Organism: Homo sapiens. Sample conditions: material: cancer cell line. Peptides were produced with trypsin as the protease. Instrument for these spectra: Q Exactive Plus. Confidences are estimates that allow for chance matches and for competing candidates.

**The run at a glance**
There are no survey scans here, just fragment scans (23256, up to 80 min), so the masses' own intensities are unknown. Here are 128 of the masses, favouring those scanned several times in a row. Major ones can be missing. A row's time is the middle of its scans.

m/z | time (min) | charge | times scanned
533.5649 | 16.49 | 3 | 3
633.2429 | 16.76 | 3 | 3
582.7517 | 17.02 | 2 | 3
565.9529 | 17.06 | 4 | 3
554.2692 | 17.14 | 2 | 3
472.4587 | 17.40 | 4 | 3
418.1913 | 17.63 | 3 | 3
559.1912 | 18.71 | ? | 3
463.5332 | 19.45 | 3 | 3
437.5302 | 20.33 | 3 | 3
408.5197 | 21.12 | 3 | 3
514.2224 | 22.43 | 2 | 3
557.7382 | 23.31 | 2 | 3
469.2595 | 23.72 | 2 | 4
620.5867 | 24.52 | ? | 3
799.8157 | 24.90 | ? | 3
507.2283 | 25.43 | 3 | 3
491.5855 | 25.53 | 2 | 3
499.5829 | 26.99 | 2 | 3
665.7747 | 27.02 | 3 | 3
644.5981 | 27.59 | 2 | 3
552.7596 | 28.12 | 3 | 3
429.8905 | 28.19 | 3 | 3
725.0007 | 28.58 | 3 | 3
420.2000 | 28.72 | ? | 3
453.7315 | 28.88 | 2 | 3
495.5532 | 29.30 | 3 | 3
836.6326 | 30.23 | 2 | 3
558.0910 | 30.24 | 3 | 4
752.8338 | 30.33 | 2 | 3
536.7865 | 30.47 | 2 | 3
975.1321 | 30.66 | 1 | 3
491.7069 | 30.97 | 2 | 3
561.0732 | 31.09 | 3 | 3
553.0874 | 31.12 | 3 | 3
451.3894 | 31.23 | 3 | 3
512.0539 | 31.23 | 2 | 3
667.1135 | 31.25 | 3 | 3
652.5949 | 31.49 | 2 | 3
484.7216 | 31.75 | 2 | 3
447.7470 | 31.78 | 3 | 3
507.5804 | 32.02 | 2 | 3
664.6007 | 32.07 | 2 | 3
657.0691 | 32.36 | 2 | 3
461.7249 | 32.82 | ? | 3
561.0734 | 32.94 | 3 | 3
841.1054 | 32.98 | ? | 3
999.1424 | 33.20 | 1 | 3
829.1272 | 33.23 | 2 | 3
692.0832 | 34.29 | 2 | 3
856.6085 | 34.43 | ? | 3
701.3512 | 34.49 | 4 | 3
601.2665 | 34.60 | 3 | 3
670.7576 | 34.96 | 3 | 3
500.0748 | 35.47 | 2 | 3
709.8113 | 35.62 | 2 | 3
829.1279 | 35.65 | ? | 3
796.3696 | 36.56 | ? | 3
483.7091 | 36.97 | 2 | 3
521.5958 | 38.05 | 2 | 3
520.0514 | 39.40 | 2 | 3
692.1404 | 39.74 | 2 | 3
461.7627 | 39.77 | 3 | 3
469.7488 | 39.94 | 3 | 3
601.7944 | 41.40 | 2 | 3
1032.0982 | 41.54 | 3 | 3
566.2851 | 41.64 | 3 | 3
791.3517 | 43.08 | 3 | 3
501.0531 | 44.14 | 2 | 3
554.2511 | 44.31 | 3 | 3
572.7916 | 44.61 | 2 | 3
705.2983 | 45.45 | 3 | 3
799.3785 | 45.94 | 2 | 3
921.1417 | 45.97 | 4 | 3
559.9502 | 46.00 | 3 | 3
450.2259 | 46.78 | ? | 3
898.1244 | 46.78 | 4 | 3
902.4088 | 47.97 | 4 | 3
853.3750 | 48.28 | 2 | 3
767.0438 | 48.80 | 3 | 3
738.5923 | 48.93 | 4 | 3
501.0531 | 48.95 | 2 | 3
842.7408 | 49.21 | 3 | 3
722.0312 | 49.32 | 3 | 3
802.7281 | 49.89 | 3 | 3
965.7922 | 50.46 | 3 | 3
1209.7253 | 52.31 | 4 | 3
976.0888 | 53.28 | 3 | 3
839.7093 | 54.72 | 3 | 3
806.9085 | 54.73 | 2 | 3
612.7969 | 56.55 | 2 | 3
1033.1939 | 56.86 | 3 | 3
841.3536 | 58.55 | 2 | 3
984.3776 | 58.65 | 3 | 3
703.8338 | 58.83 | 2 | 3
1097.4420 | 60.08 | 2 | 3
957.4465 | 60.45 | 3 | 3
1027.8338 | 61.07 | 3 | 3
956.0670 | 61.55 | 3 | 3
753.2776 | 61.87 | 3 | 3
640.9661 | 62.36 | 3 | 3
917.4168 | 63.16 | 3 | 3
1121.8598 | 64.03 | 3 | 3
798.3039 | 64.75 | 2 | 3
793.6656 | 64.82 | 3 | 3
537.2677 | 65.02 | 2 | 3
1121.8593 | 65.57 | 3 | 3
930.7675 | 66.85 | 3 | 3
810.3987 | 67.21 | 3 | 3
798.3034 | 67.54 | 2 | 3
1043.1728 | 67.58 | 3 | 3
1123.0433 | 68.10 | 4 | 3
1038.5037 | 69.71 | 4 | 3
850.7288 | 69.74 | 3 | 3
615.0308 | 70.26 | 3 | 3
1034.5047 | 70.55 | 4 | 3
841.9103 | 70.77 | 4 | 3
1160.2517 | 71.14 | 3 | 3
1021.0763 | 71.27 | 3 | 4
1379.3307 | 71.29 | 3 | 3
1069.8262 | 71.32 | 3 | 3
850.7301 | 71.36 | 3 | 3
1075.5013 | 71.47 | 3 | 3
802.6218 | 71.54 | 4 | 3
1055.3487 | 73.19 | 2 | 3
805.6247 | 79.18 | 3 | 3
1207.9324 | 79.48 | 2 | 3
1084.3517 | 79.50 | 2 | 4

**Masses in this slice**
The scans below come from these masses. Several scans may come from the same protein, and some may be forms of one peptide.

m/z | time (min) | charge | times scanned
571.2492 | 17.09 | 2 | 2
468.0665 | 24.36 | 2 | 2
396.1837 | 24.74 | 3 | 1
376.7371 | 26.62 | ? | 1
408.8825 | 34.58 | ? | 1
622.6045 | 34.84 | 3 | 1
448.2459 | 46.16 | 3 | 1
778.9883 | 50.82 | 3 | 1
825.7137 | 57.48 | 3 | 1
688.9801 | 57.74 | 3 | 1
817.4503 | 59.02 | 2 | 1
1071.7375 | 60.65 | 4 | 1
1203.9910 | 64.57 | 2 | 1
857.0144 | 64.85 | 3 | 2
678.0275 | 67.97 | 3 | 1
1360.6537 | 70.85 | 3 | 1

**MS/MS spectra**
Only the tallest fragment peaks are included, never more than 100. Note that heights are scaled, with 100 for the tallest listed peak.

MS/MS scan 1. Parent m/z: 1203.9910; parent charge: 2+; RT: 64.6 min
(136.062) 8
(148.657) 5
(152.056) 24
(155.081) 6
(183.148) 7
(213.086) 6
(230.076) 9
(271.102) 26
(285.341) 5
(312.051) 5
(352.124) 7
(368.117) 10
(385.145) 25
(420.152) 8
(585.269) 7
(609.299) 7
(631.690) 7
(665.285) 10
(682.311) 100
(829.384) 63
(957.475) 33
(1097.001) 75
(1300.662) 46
Fragment annotation: 271.10 is y2 +HD, 385.15 is y3 +N, 585.27 is y5 +SI, 682.31 is y6 +P, 829.38 is y7 +F, 957.48 is y8 +K, 1300.66 is y11 +TEL, 368.12 is y3-NH3, 665.29 is y6-NH3, 213.09 is internal PD
Matches:
1) SGSS[+79.9663]S[+79.9663]PDSEITELKFPSINHD (20%)
2) SGSSS[+79.9663]PDS[+79.9663]EITELKFPSINHD (15%)
3) SGS[+79.9663]SS[+79.9663]PDSEITELKFPSINHD (10%)
4) SGS[+79.9663]S[+79.9663]SPDSEITELKFPSINHD (5%)
From: CTP synthase 1 (CTPS1, P17812), if the peptide is right

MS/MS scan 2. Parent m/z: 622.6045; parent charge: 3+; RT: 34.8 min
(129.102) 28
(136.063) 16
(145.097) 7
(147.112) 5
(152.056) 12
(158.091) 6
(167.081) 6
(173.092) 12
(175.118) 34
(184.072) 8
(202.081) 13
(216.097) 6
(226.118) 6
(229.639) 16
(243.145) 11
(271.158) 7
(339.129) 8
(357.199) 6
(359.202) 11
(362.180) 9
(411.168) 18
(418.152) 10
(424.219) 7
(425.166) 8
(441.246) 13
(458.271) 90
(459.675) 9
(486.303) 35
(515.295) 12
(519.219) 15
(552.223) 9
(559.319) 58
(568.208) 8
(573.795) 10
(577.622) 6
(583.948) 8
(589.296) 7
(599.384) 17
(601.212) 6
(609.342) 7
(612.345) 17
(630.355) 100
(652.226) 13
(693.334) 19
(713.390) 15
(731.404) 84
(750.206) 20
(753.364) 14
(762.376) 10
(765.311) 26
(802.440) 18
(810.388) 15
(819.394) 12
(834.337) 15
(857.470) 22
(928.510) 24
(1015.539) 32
Fragment annotation: 175.12 is y1 +R, 458.27 is y4 +PSV, 229.64 is y4 2+, 559.32 is y5 +T, 630.36 is y6 +A, 731.40 is y7 +T, 802.44 is y8 +A, 216.10 is b2 +SQ, 750.21 is b6, 568.21 is b10 2+, 158.09 is y1-NH3, 441.25 is y4-NH3, 271.16 is y5-H2O 2+, 612.35 is y6-H2O, 713.39 is y7-H2O, 357.20 is y7-H2O 2+, 652.23 is b6-H3PO4, 765.31 is b7-H3PO4, 519.22 is b10-H3PO4 2+, 145.10 is internal AT-CO, 173.09 is internal AT, 184.07 is internal SN-H2O, 202.08 is internal SN
Matches:
1) SQS[+79.9663]HDDLSNATATPSVR (85%)
2) S[+79.9663]QSHDDLSNATATPSVR (10%)
From: Phospholipid transfer protein C2CD2L (C2CD2L, O14523)

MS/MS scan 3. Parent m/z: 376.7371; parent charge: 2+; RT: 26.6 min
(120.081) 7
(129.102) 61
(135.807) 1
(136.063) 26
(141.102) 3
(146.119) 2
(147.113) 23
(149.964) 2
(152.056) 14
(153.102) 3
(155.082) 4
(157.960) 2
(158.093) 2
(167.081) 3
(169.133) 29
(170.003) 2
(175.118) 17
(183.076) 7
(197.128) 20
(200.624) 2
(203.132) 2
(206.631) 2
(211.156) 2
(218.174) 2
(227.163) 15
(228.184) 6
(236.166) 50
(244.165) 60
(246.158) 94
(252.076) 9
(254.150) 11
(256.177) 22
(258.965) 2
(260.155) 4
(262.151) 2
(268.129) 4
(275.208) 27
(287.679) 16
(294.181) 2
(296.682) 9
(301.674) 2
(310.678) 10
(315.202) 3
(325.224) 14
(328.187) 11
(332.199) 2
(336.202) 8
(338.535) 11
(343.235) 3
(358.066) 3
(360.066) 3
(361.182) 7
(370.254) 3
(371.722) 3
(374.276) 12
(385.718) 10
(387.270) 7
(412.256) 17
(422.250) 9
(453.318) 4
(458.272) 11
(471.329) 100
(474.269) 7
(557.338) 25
Fragment annotation: no assignments
Matches: none found

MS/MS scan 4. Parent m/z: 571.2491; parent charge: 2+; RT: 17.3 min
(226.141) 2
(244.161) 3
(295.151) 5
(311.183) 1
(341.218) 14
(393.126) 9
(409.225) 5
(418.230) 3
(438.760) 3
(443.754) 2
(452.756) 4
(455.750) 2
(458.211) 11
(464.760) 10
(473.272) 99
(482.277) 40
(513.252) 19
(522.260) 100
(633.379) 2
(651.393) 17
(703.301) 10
Fragment annotation: 244.16 is y2 +PK, 341.22 is y3 +P, 651.39 is y6 +PGR, 438.76 is y8-H3PO4 2+, 393.13 is b3-H3PO4, 703.30 is b6-H3PO4, 522.26 is prec-H3PO4 2+, 311.18 is internal PGR
Matches:
1) S[+79.9663]RS[+79.9663]PGRPPK (99%)
From: Delta(14)-sterol reductase LBR (LBR, Q14739)

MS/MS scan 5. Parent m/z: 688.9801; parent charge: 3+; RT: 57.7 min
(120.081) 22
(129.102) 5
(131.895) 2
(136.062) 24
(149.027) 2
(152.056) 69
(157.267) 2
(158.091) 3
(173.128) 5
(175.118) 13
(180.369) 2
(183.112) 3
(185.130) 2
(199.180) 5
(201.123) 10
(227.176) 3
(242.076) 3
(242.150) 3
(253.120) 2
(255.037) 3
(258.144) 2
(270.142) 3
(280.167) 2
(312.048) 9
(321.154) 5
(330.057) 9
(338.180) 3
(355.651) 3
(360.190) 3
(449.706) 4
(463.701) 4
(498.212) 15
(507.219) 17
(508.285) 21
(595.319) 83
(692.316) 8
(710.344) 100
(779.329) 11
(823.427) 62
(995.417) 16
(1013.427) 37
Fragment annotation: 175.12 is y1 +R, 338.18 is y2 +Y, 508.29 is y4 +GI, 595.32 is y5 +S, 710.34 is y6 +D, 823.43 is y7 +L, 255.04 is b2 +SS[+79.9663], 779.33 is b14 2+, 158.09 is y1-NH3, 321.15 is y2-NH3, 270.14 is b3-H3PO4, 173.13 is internal IS-CO, 183.11 is internal IS-H2O, 199.18 is internal IL-CO, 201.12 is internal IS, 227.18 is internal IL, 258.14 is internal SGI, 120.08 is immonium F
Matches:
1) SS[+79.9663]ISSHESFSILDSGIYR (45%)
2) S[+79.9663]SISSHESFSILDSGIYR (25%)
3) SSISSHES[+79.9663]FSILDSGIYR (5%)
4) SSIS[+79.9663]SHESFSILDSGIYR (5%)
From: BLOC-2 complex member HPS5 (HPS5, Q9UPZ3), if the peptide is right

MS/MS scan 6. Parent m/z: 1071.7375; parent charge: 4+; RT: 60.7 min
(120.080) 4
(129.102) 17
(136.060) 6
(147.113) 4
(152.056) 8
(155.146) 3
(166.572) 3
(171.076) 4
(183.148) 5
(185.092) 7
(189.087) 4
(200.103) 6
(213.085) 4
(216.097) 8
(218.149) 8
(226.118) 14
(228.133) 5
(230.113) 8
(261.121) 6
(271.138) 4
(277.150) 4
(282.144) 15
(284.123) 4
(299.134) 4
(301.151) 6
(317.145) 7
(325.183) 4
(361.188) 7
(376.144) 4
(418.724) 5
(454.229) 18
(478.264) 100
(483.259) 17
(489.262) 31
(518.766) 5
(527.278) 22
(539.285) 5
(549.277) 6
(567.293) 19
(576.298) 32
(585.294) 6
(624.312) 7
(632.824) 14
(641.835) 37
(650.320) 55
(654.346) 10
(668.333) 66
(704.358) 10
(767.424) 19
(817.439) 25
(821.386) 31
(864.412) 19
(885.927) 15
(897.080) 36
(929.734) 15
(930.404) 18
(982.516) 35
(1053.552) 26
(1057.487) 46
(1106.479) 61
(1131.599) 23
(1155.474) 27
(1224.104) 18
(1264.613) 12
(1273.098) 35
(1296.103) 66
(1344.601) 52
Fragment annotation: 147.11 is y1 +K, 218.15 is y2 +A, 478.26 is y4 +PY, 821.39 is y7 +PMD, 929.73 is y25 3+, 654.35 is b6, 767.42 is b7 +L, 982.52 is b9 +SQ, 1053.55 is b10 +A, 129.10 is y1-H2O, 183.15 is a2, 299.13 is internal QTS-H2O, 301.15 is internal AQT, 317.15 is internal QTS, 376.14 is internal SSNS, 454.23 is internal PIQD, 120.08 is immonium F
Matches:
1) IPIQDSLSQAQTSQPPS[+79.9663]PQVFSPGSSNSRPPS[+79.9663]PMDPYAK (20%)
2) IPIQDSLSQAQTS[+79.9663]QPPSPQVFSPGSSNSRPPS[+79.9663]PMDPYAK (10%)
3) IPIQDSLSQAQTSQPPSPQVFS[+79.9663]PGSSNSRPPS[+79.9663]PMDPYAK (5%)
From: Histone-lysine N-methyltransferase 2C (KMT2C, Q8NEZ4), if the peptide is right

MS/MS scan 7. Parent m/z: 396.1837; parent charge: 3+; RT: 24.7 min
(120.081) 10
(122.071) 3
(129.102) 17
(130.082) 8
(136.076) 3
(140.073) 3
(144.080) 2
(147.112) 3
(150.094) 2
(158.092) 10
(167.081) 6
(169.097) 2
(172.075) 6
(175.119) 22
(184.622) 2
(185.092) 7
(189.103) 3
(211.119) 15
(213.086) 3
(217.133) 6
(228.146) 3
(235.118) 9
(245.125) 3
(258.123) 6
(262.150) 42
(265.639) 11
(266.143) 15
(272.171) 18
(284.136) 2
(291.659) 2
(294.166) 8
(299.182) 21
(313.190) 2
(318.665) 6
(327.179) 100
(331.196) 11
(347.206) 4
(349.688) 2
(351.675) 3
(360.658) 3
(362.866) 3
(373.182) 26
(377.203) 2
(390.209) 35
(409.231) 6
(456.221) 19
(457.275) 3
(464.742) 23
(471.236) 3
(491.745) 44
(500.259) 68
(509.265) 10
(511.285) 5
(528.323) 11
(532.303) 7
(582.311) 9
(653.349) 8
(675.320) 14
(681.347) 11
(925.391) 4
Fragment annotation: 175.12 is y1 +R, 262.15 is y2 +S, 390.21 is y3 +Q, 299.18 is b3 +AAR, 150.09 is b3 2+, 925.39 is b8, 158.09 is y1-NH3, 245.13 is y2-NH3, 373.18 is y3-NH3, 509.27 is y9-H3PO4 2+, 120.08 is immonium F
Matches:
1) AARPSS[+79.9663]FQSR (60%)
2) AARPS[+79.9663]SFQSR (35%)
From: Opioid growth factor receptor (OGFR, Q9NZT2)

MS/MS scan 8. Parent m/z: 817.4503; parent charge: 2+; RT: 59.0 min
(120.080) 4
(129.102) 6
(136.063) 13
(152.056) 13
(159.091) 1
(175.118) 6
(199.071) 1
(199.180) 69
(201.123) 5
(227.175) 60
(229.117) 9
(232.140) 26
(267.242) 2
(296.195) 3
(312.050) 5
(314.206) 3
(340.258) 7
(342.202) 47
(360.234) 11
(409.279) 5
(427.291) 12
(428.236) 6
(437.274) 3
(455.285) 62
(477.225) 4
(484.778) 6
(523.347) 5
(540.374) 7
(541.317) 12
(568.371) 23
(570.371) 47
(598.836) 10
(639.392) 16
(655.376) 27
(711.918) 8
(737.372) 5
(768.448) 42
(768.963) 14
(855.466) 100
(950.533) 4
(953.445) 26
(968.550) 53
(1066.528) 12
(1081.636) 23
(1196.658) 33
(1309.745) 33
Fragment annotation: 175.12 is y1 +R, 232.14 is y2 +G, 360.23 is y3 +K, 570.37 is y5 +PI, 737.37 is y6 +S[+79.9663], 953.45 is y8 +SE, 477.23 is y8 2+, 1066.53 is y9 +I, 227.18 is b2 +II, 340.26 is b3 +L, 455.29 is b4 +D, 568.37 is b5 +L, 639.39 is y6-H3PO4, 855.47 is y8-H3PO4, 428.24 is y8-H3PO4 2+, 968.55 is y9-H3PO4, 484.78 is y9-H3PO4 2+, 1081.64 is y10-H3PO4, 541.32 is y10-H3PO4 2+, 1196.66 is y11-H3PO4, 598.84 is y11-H3PO4 2+, 1309.75 is y12-H3PO4, 655.38 is y12-H3PO4 2+, 711.92 is y13-H3PO4 2+, 437.27 is b4-H2O, 199.18 is a2, 427.29 is a4, 540.37 is a5, 201.12 is internal IS, 229.12 is internal LD, 296.20 is internal LIS-H2O, 314.21 is internal LIS, 342.20 is internal ILD
Matches:
1) IILDLISES[+79.9663]PIKGR (99%)
From: Heterogeneous nuclear ribonucleoprotein K (HNRNPK, P61978)

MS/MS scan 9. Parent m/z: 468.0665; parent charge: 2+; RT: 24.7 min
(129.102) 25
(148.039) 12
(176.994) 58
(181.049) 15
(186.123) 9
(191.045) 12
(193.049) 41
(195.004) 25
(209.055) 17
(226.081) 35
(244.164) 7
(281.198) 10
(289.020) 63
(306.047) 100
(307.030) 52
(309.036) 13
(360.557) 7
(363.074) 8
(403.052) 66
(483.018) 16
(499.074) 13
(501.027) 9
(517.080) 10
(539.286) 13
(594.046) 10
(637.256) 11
Fragment annotation: no assignments
Matches: unknown

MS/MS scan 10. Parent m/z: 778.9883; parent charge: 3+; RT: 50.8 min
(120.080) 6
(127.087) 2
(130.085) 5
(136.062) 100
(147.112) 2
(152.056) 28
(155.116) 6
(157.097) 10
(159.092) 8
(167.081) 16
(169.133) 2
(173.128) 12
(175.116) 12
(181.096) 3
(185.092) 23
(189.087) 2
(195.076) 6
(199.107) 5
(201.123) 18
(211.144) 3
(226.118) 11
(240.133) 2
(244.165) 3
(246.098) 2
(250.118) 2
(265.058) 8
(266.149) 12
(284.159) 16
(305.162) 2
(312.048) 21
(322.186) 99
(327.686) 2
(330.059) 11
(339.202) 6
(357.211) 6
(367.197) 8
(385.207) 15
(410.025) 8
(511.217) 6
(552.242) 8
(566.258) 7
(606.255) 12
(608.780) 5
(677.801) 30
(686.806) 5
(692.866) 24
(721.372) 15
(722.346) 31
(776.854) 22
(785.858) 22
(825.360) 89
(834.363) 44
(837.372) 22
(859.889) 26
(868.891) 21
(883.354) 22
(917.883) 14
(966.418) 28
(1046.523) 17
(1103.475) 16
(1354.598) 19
Fragment annotation: 175.12 is y1 +R, 322.19 is y2 +F, 566.26 is y4 +ED, 722.35 is y6 +GV, 837.37 is y7 +D, 966.42 is y8 +E, 1103.48 is y9 +H, 552.24 is y9 2+, 608.78 is y10 2+ +L, 201.12 is b2 +LS, 305.16 is y2-NH3, 686.81 is y12-H3PO4 2+, 785.86 is y14-H3PO4 2+, 917.88 is y16-H3PO4 2+, 284.16 is b3-H2O, 385.21 is b4-H2O, 173.13 is a2, 120.08 is immonium F
Matches:
1) LSTTPS[+79.9663]PTS[+79.9663]SLHEDGVEDFR (60%)
2) LSTTPS[+79.9663]PTSS[+79.9663]LHEDGVEDFR (30%)
From: TOX high mobility group box family member 4 (TOX4, O94842)

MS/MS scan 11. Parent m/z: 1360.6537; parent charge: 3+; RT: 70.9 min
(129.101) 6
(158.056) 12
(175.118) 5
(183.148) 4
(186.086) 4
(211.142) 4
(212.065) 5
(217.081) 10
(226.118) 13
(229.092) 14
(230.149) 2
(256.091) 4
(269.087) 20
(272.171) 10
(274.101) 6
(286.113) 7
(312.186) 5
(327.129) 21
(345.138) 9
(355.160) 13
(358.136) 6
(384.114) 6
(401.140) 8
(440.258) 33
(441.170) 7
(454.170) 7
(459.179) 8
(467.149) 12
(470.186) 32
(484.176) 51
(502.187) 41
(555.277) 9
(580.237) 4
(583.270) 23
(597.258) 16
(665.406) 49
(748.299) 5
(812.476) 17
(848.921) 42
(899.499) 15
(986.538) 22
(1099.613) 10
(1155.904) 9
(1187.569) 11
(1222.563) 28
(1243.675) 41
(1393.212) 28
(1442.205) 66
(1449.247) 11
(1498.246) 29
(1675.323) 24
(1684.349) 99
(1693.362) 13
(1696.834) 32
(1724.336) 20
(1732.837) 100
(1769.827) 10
Fragment annotation: no assignments
Matches: unidentified

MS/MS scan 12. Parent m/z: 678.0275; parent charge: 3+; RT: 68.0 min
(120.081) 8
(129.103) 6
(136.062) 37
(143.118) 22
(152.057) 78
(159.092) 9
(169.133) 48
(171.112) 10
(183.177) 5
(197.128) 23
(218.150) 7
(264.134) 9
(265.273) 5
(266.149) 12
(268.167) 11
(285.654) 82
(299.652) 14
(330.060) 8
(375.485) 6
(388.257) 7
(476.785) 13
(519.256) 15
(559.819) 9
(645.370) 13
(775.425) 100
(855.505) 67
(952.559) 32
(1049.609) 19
Fragment annotation: 218.15 is y2 +AK, 388.26 is y4 +GL, 645.37 is y6 +WA, 855.51 is y8 +PL, 952.56 is y9 +P, 476.79 is y9 2+, 1049.61 is y10 +P, 171.11 is b2 +AV, 268.17 is b3 +P, 129.10 is y1-H2O, 559.82 is y11-H3PO4 2+, 143.12 is a2, 266.15 is internal PPA, 159.09 is immonium W
Matches:
1) AVPVPPAPSS[+79.9663]PPPLWAGLAK (85%)
2) AVPVPPAPS[+79.9663]SPPPLWAGLAK (5%)
From: GRB10-interacting GYF protein 1 (GIGYF1, O75420)

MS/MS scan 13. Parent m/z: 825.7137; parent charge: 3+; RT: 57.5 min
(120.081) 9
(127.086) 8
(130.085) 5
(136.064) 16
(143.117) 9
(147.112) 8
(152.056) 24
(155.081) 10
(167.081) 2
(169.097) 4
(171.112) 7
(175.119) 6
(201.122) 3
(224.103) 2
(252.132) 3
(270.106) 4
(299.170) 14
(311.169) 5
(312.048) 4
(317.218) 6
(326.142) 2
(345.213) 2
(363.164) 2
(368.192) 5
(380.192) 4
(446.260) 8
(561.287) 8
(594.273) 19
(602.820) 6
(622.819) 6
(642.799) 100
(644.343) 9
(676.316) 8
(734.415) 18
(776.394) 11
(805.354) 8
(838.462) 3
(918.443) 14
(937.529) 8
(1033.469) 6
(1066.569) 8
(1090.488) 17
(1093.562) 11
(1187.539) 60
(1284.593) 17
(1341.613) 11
Fragment annotation: 147.11 is y1 +K, 317.22 is y3 +GL, 446.26 is y4 +E, 561.29 is y5 +D, 805.35 is y7 +ED, 918.44 is y8 +L, 1033.47 is y9 +D, 1090.49 is y10 +G, 1187.54 is y11 +P, 594.27 is y11 2+, 1284.59 is y12 +P, 642.80 is y12 2+, 1341.61 is y13 +G, 171.11 is b2 +GI, 299.17 is b3 +Q, 130.09 is y1-NH3, 734.42 is b8-H3PO4, 1093.56 is b13-H3PO4, 143.12 is a2, 127.09 is internal PG-CO, 155.08 is internal PG, 252.13 is internal GPP, 270.11 is internal PGD, 311.17 is internal PGVG
Matches:
1) GIQLS[+79.9663]PGVGSSAGPPGDLEDDEGLK (90%)
From: GRB10-interacting GYF protein 1 (GIGYF1, O75420)

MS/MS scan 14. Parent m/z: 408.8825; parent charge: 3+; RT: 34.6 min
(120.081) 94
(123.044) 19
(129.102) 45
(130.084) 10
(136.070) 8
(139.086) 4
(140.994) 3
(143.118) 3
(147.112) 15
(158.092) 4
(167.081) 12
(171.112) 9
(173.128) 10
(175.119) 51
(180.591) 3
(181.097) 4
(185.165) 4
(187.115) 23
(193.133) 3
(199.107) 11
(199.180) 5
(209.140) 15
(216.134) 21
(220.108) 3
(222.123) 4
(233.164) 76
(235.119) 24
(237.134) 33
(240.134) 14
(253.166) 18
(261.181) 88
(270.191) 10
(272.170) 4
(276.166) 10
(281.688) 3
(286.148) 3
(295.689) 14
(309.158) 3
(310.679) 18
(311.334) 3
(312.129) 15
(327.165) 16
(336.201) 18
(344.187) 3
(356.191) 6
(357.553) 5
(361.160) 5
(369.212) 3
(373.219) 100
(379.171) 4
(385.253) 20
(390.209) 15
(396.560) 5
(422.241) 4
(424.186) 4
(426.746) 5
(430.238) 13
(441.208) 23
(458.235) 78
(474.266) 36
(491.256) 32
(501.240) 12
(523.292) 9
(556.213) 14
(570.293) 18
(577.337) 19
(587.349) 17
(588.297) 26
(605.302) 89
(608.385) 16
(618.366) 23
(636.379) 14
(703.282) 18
Fragment annotation: 175.12 is y1 +R, 276.17 is y2 +T, 373.22 is y3 +P, 187.12 is y3 2+, 474.27 is y4 +T, 587.35 is y5 +L, 158.09 is y1-NH3, 356.19 is y3-NH3, 240.13 is b2-NH3, 120.08 is b2-H2O 2+, 327.17 is b3-NH3
Matches:
1) QKSLT[+79.9663]LTPTR (95%)
2) QKS[+79.9663]LTLTPTR (5%)
From: Girdin (CCDC88A, Q3V6T2)

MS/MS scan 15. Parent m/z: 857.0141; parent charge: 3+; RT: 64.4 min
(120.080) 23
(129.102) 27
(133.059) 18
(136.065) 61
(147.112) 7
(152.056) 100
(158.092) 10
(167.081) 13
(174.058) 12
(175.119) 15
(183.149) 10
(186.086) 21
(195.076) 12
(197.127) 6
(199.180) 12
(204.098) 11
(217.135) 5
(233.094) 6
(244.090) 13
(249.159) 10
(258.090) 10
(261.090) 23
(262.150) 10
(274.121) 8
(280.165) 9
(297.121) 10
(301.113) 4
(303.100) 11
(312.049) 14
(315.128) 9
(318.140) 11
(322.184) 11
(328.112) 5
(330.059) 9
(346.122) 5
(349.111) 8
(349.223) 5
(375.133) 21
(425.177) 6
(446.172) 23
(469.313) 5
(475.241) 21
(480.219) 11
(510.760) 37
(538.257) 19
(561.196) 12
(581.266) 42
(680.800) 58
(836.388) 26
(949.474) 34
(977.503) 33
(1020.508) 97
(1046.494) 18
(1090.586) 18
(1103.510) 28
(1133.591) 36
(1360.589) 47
Fragment annotation: 175.12 is y1 +R, 262.15 is y2 +S, 1046.49 is y10, 1103.51 is y11 +G, 1360.59 is y13 +PC[+57.0215], 680.80 is y13 2+, 174.06 is b1 +[+42.0106]-M, 303.10 is b2 +E, 158.09 is y1-NH3
Matches:
1) [+42.0106]-METDES[+79.9663]PSPLPC[+57.0215]GPAGEAVMESR (50%)
2) [+42.0106]-METDESPS[+79.9663]PLPC[+57.0215]GPAGEAVMESR (35%)
From: Microprocessor complex subunit DGCR8 (DGCR8, Q8WYQ5)

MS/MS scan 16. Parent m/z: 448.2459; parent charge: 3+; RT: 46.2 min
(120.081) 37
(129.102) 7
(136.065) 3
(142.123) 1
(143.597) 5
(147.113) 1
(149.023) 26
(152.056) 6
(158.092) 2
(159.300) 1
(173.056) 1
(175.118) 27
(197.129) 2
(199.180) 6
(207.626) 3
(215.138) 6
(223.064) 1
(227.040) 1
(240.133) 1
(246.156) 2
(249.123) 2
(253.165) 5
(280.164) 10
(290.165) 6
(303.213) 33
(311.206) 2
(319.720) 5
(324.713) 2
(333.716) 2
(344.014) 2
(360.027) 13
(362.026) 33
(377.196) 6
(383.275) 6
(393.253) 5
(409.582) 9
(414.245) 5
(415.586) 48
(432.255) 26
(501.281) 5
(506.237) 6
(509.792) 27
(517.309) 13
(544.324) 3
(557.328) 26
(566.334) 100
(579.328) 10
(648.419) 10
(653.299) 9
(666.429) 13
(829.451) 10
Fragment annotation: 175.12 is y1 +R, 303.21 is y2 +K, 432.26 is y3 +E, 579.33 is y4 +F, 290.17 is y4 2+, 383.28 is b3 +ILR, 158.09 is y1-NH3, 143.60 is y2-NH3 2+, 414.25 is y3-H2O, 207.63 is y3-H2O 2+, 509.79 is y8-H3PO4 2+, 566.33 is y9-H3PO4 2+, 666.43 is b6-H3PO4, 333.72 is b6-H3PO4 2+, 199.18 is a2, 415.59 is prec-H3PO4 3+, 249.12 is internal TF, 120.08 is immonium F
Matches:
1) ILRLS[+79.9663]TFEKR (70%)
2) ILRLST[+79.9663]FEKR (30%)
From: Serine/threonine-protein kinase 10 (STK10, O94804)

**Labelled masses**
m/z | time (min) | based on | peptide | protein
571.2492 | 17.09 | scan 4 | S[+79.9663]RS[+79.9663]PGRPPK | LBR
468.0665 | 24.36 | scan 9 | unknown | -
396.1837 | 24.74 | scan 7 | AARPSS[+79.9663]FQSR (site uncertain) | OGFR
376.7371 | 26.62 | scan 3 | unknown | -
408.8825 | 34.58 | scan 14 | QKSLT[+79.9663]LTPTR (site uncertain) | CCDC88A
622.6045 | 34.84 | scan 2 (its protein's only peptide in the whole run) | SQS[+79.9663]HDDLSNATATPSVR (site uncertain) | C2CD2L (rests on one peptide)
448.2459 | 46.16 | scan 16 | ILRLS[+79.9663]TFEKR (site uncertain) | STK10
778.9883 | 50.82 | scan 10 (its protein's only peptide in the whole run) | LSTTPS[+79.9663]PTS[+79.9663]SLHEDGVEDFR (site uncertain) | TOX4 (rests on one peptide)
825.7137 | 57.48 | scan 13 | GIQLS[+79.9663]PGVGSSAGPPGDLEDDEGLK | GIGYF1
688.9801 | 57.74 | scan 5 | SS[+79.9663]ISSHESFSILDSGIYR (only a guess) | HPS5, if the peptide is right
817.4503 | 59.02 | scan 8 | IILDLISES[+79.9663]PIKGR | HNRNPK
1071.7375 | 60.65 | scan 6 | IPIQDSLSQAQTSQPPS[+79.9663]PQVFSPGSSNSRPPS[+79.9663]PMDPYAK (only a guess) | KMT2C, if the peptide is right
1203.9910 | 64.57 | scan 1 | SGSS[+79.9663]S[+79.9663]PDSEITELKFPSINHD (only a guess) | CTPS1, if the peptide is right
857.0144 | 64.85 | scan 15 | [+42.0106]-METDES[+79.9663]PSPLPC[+57.0215]GPAGEAVMESR (site uncertain) | DGCR8
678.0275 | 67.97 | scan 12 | AVPVPPAPSS[+79.9663]PPPLWAGLAK (site uncertain) | GIGYF1
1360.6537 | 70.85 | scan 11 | unknown | -

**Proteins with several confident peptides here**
- Scans 12 and 13: 2 peptides of GRB10-interacting GYF protein 1 (GIGYF1, O75420). These scans cover residues 402-426 and 747-766 of its 1035 residues.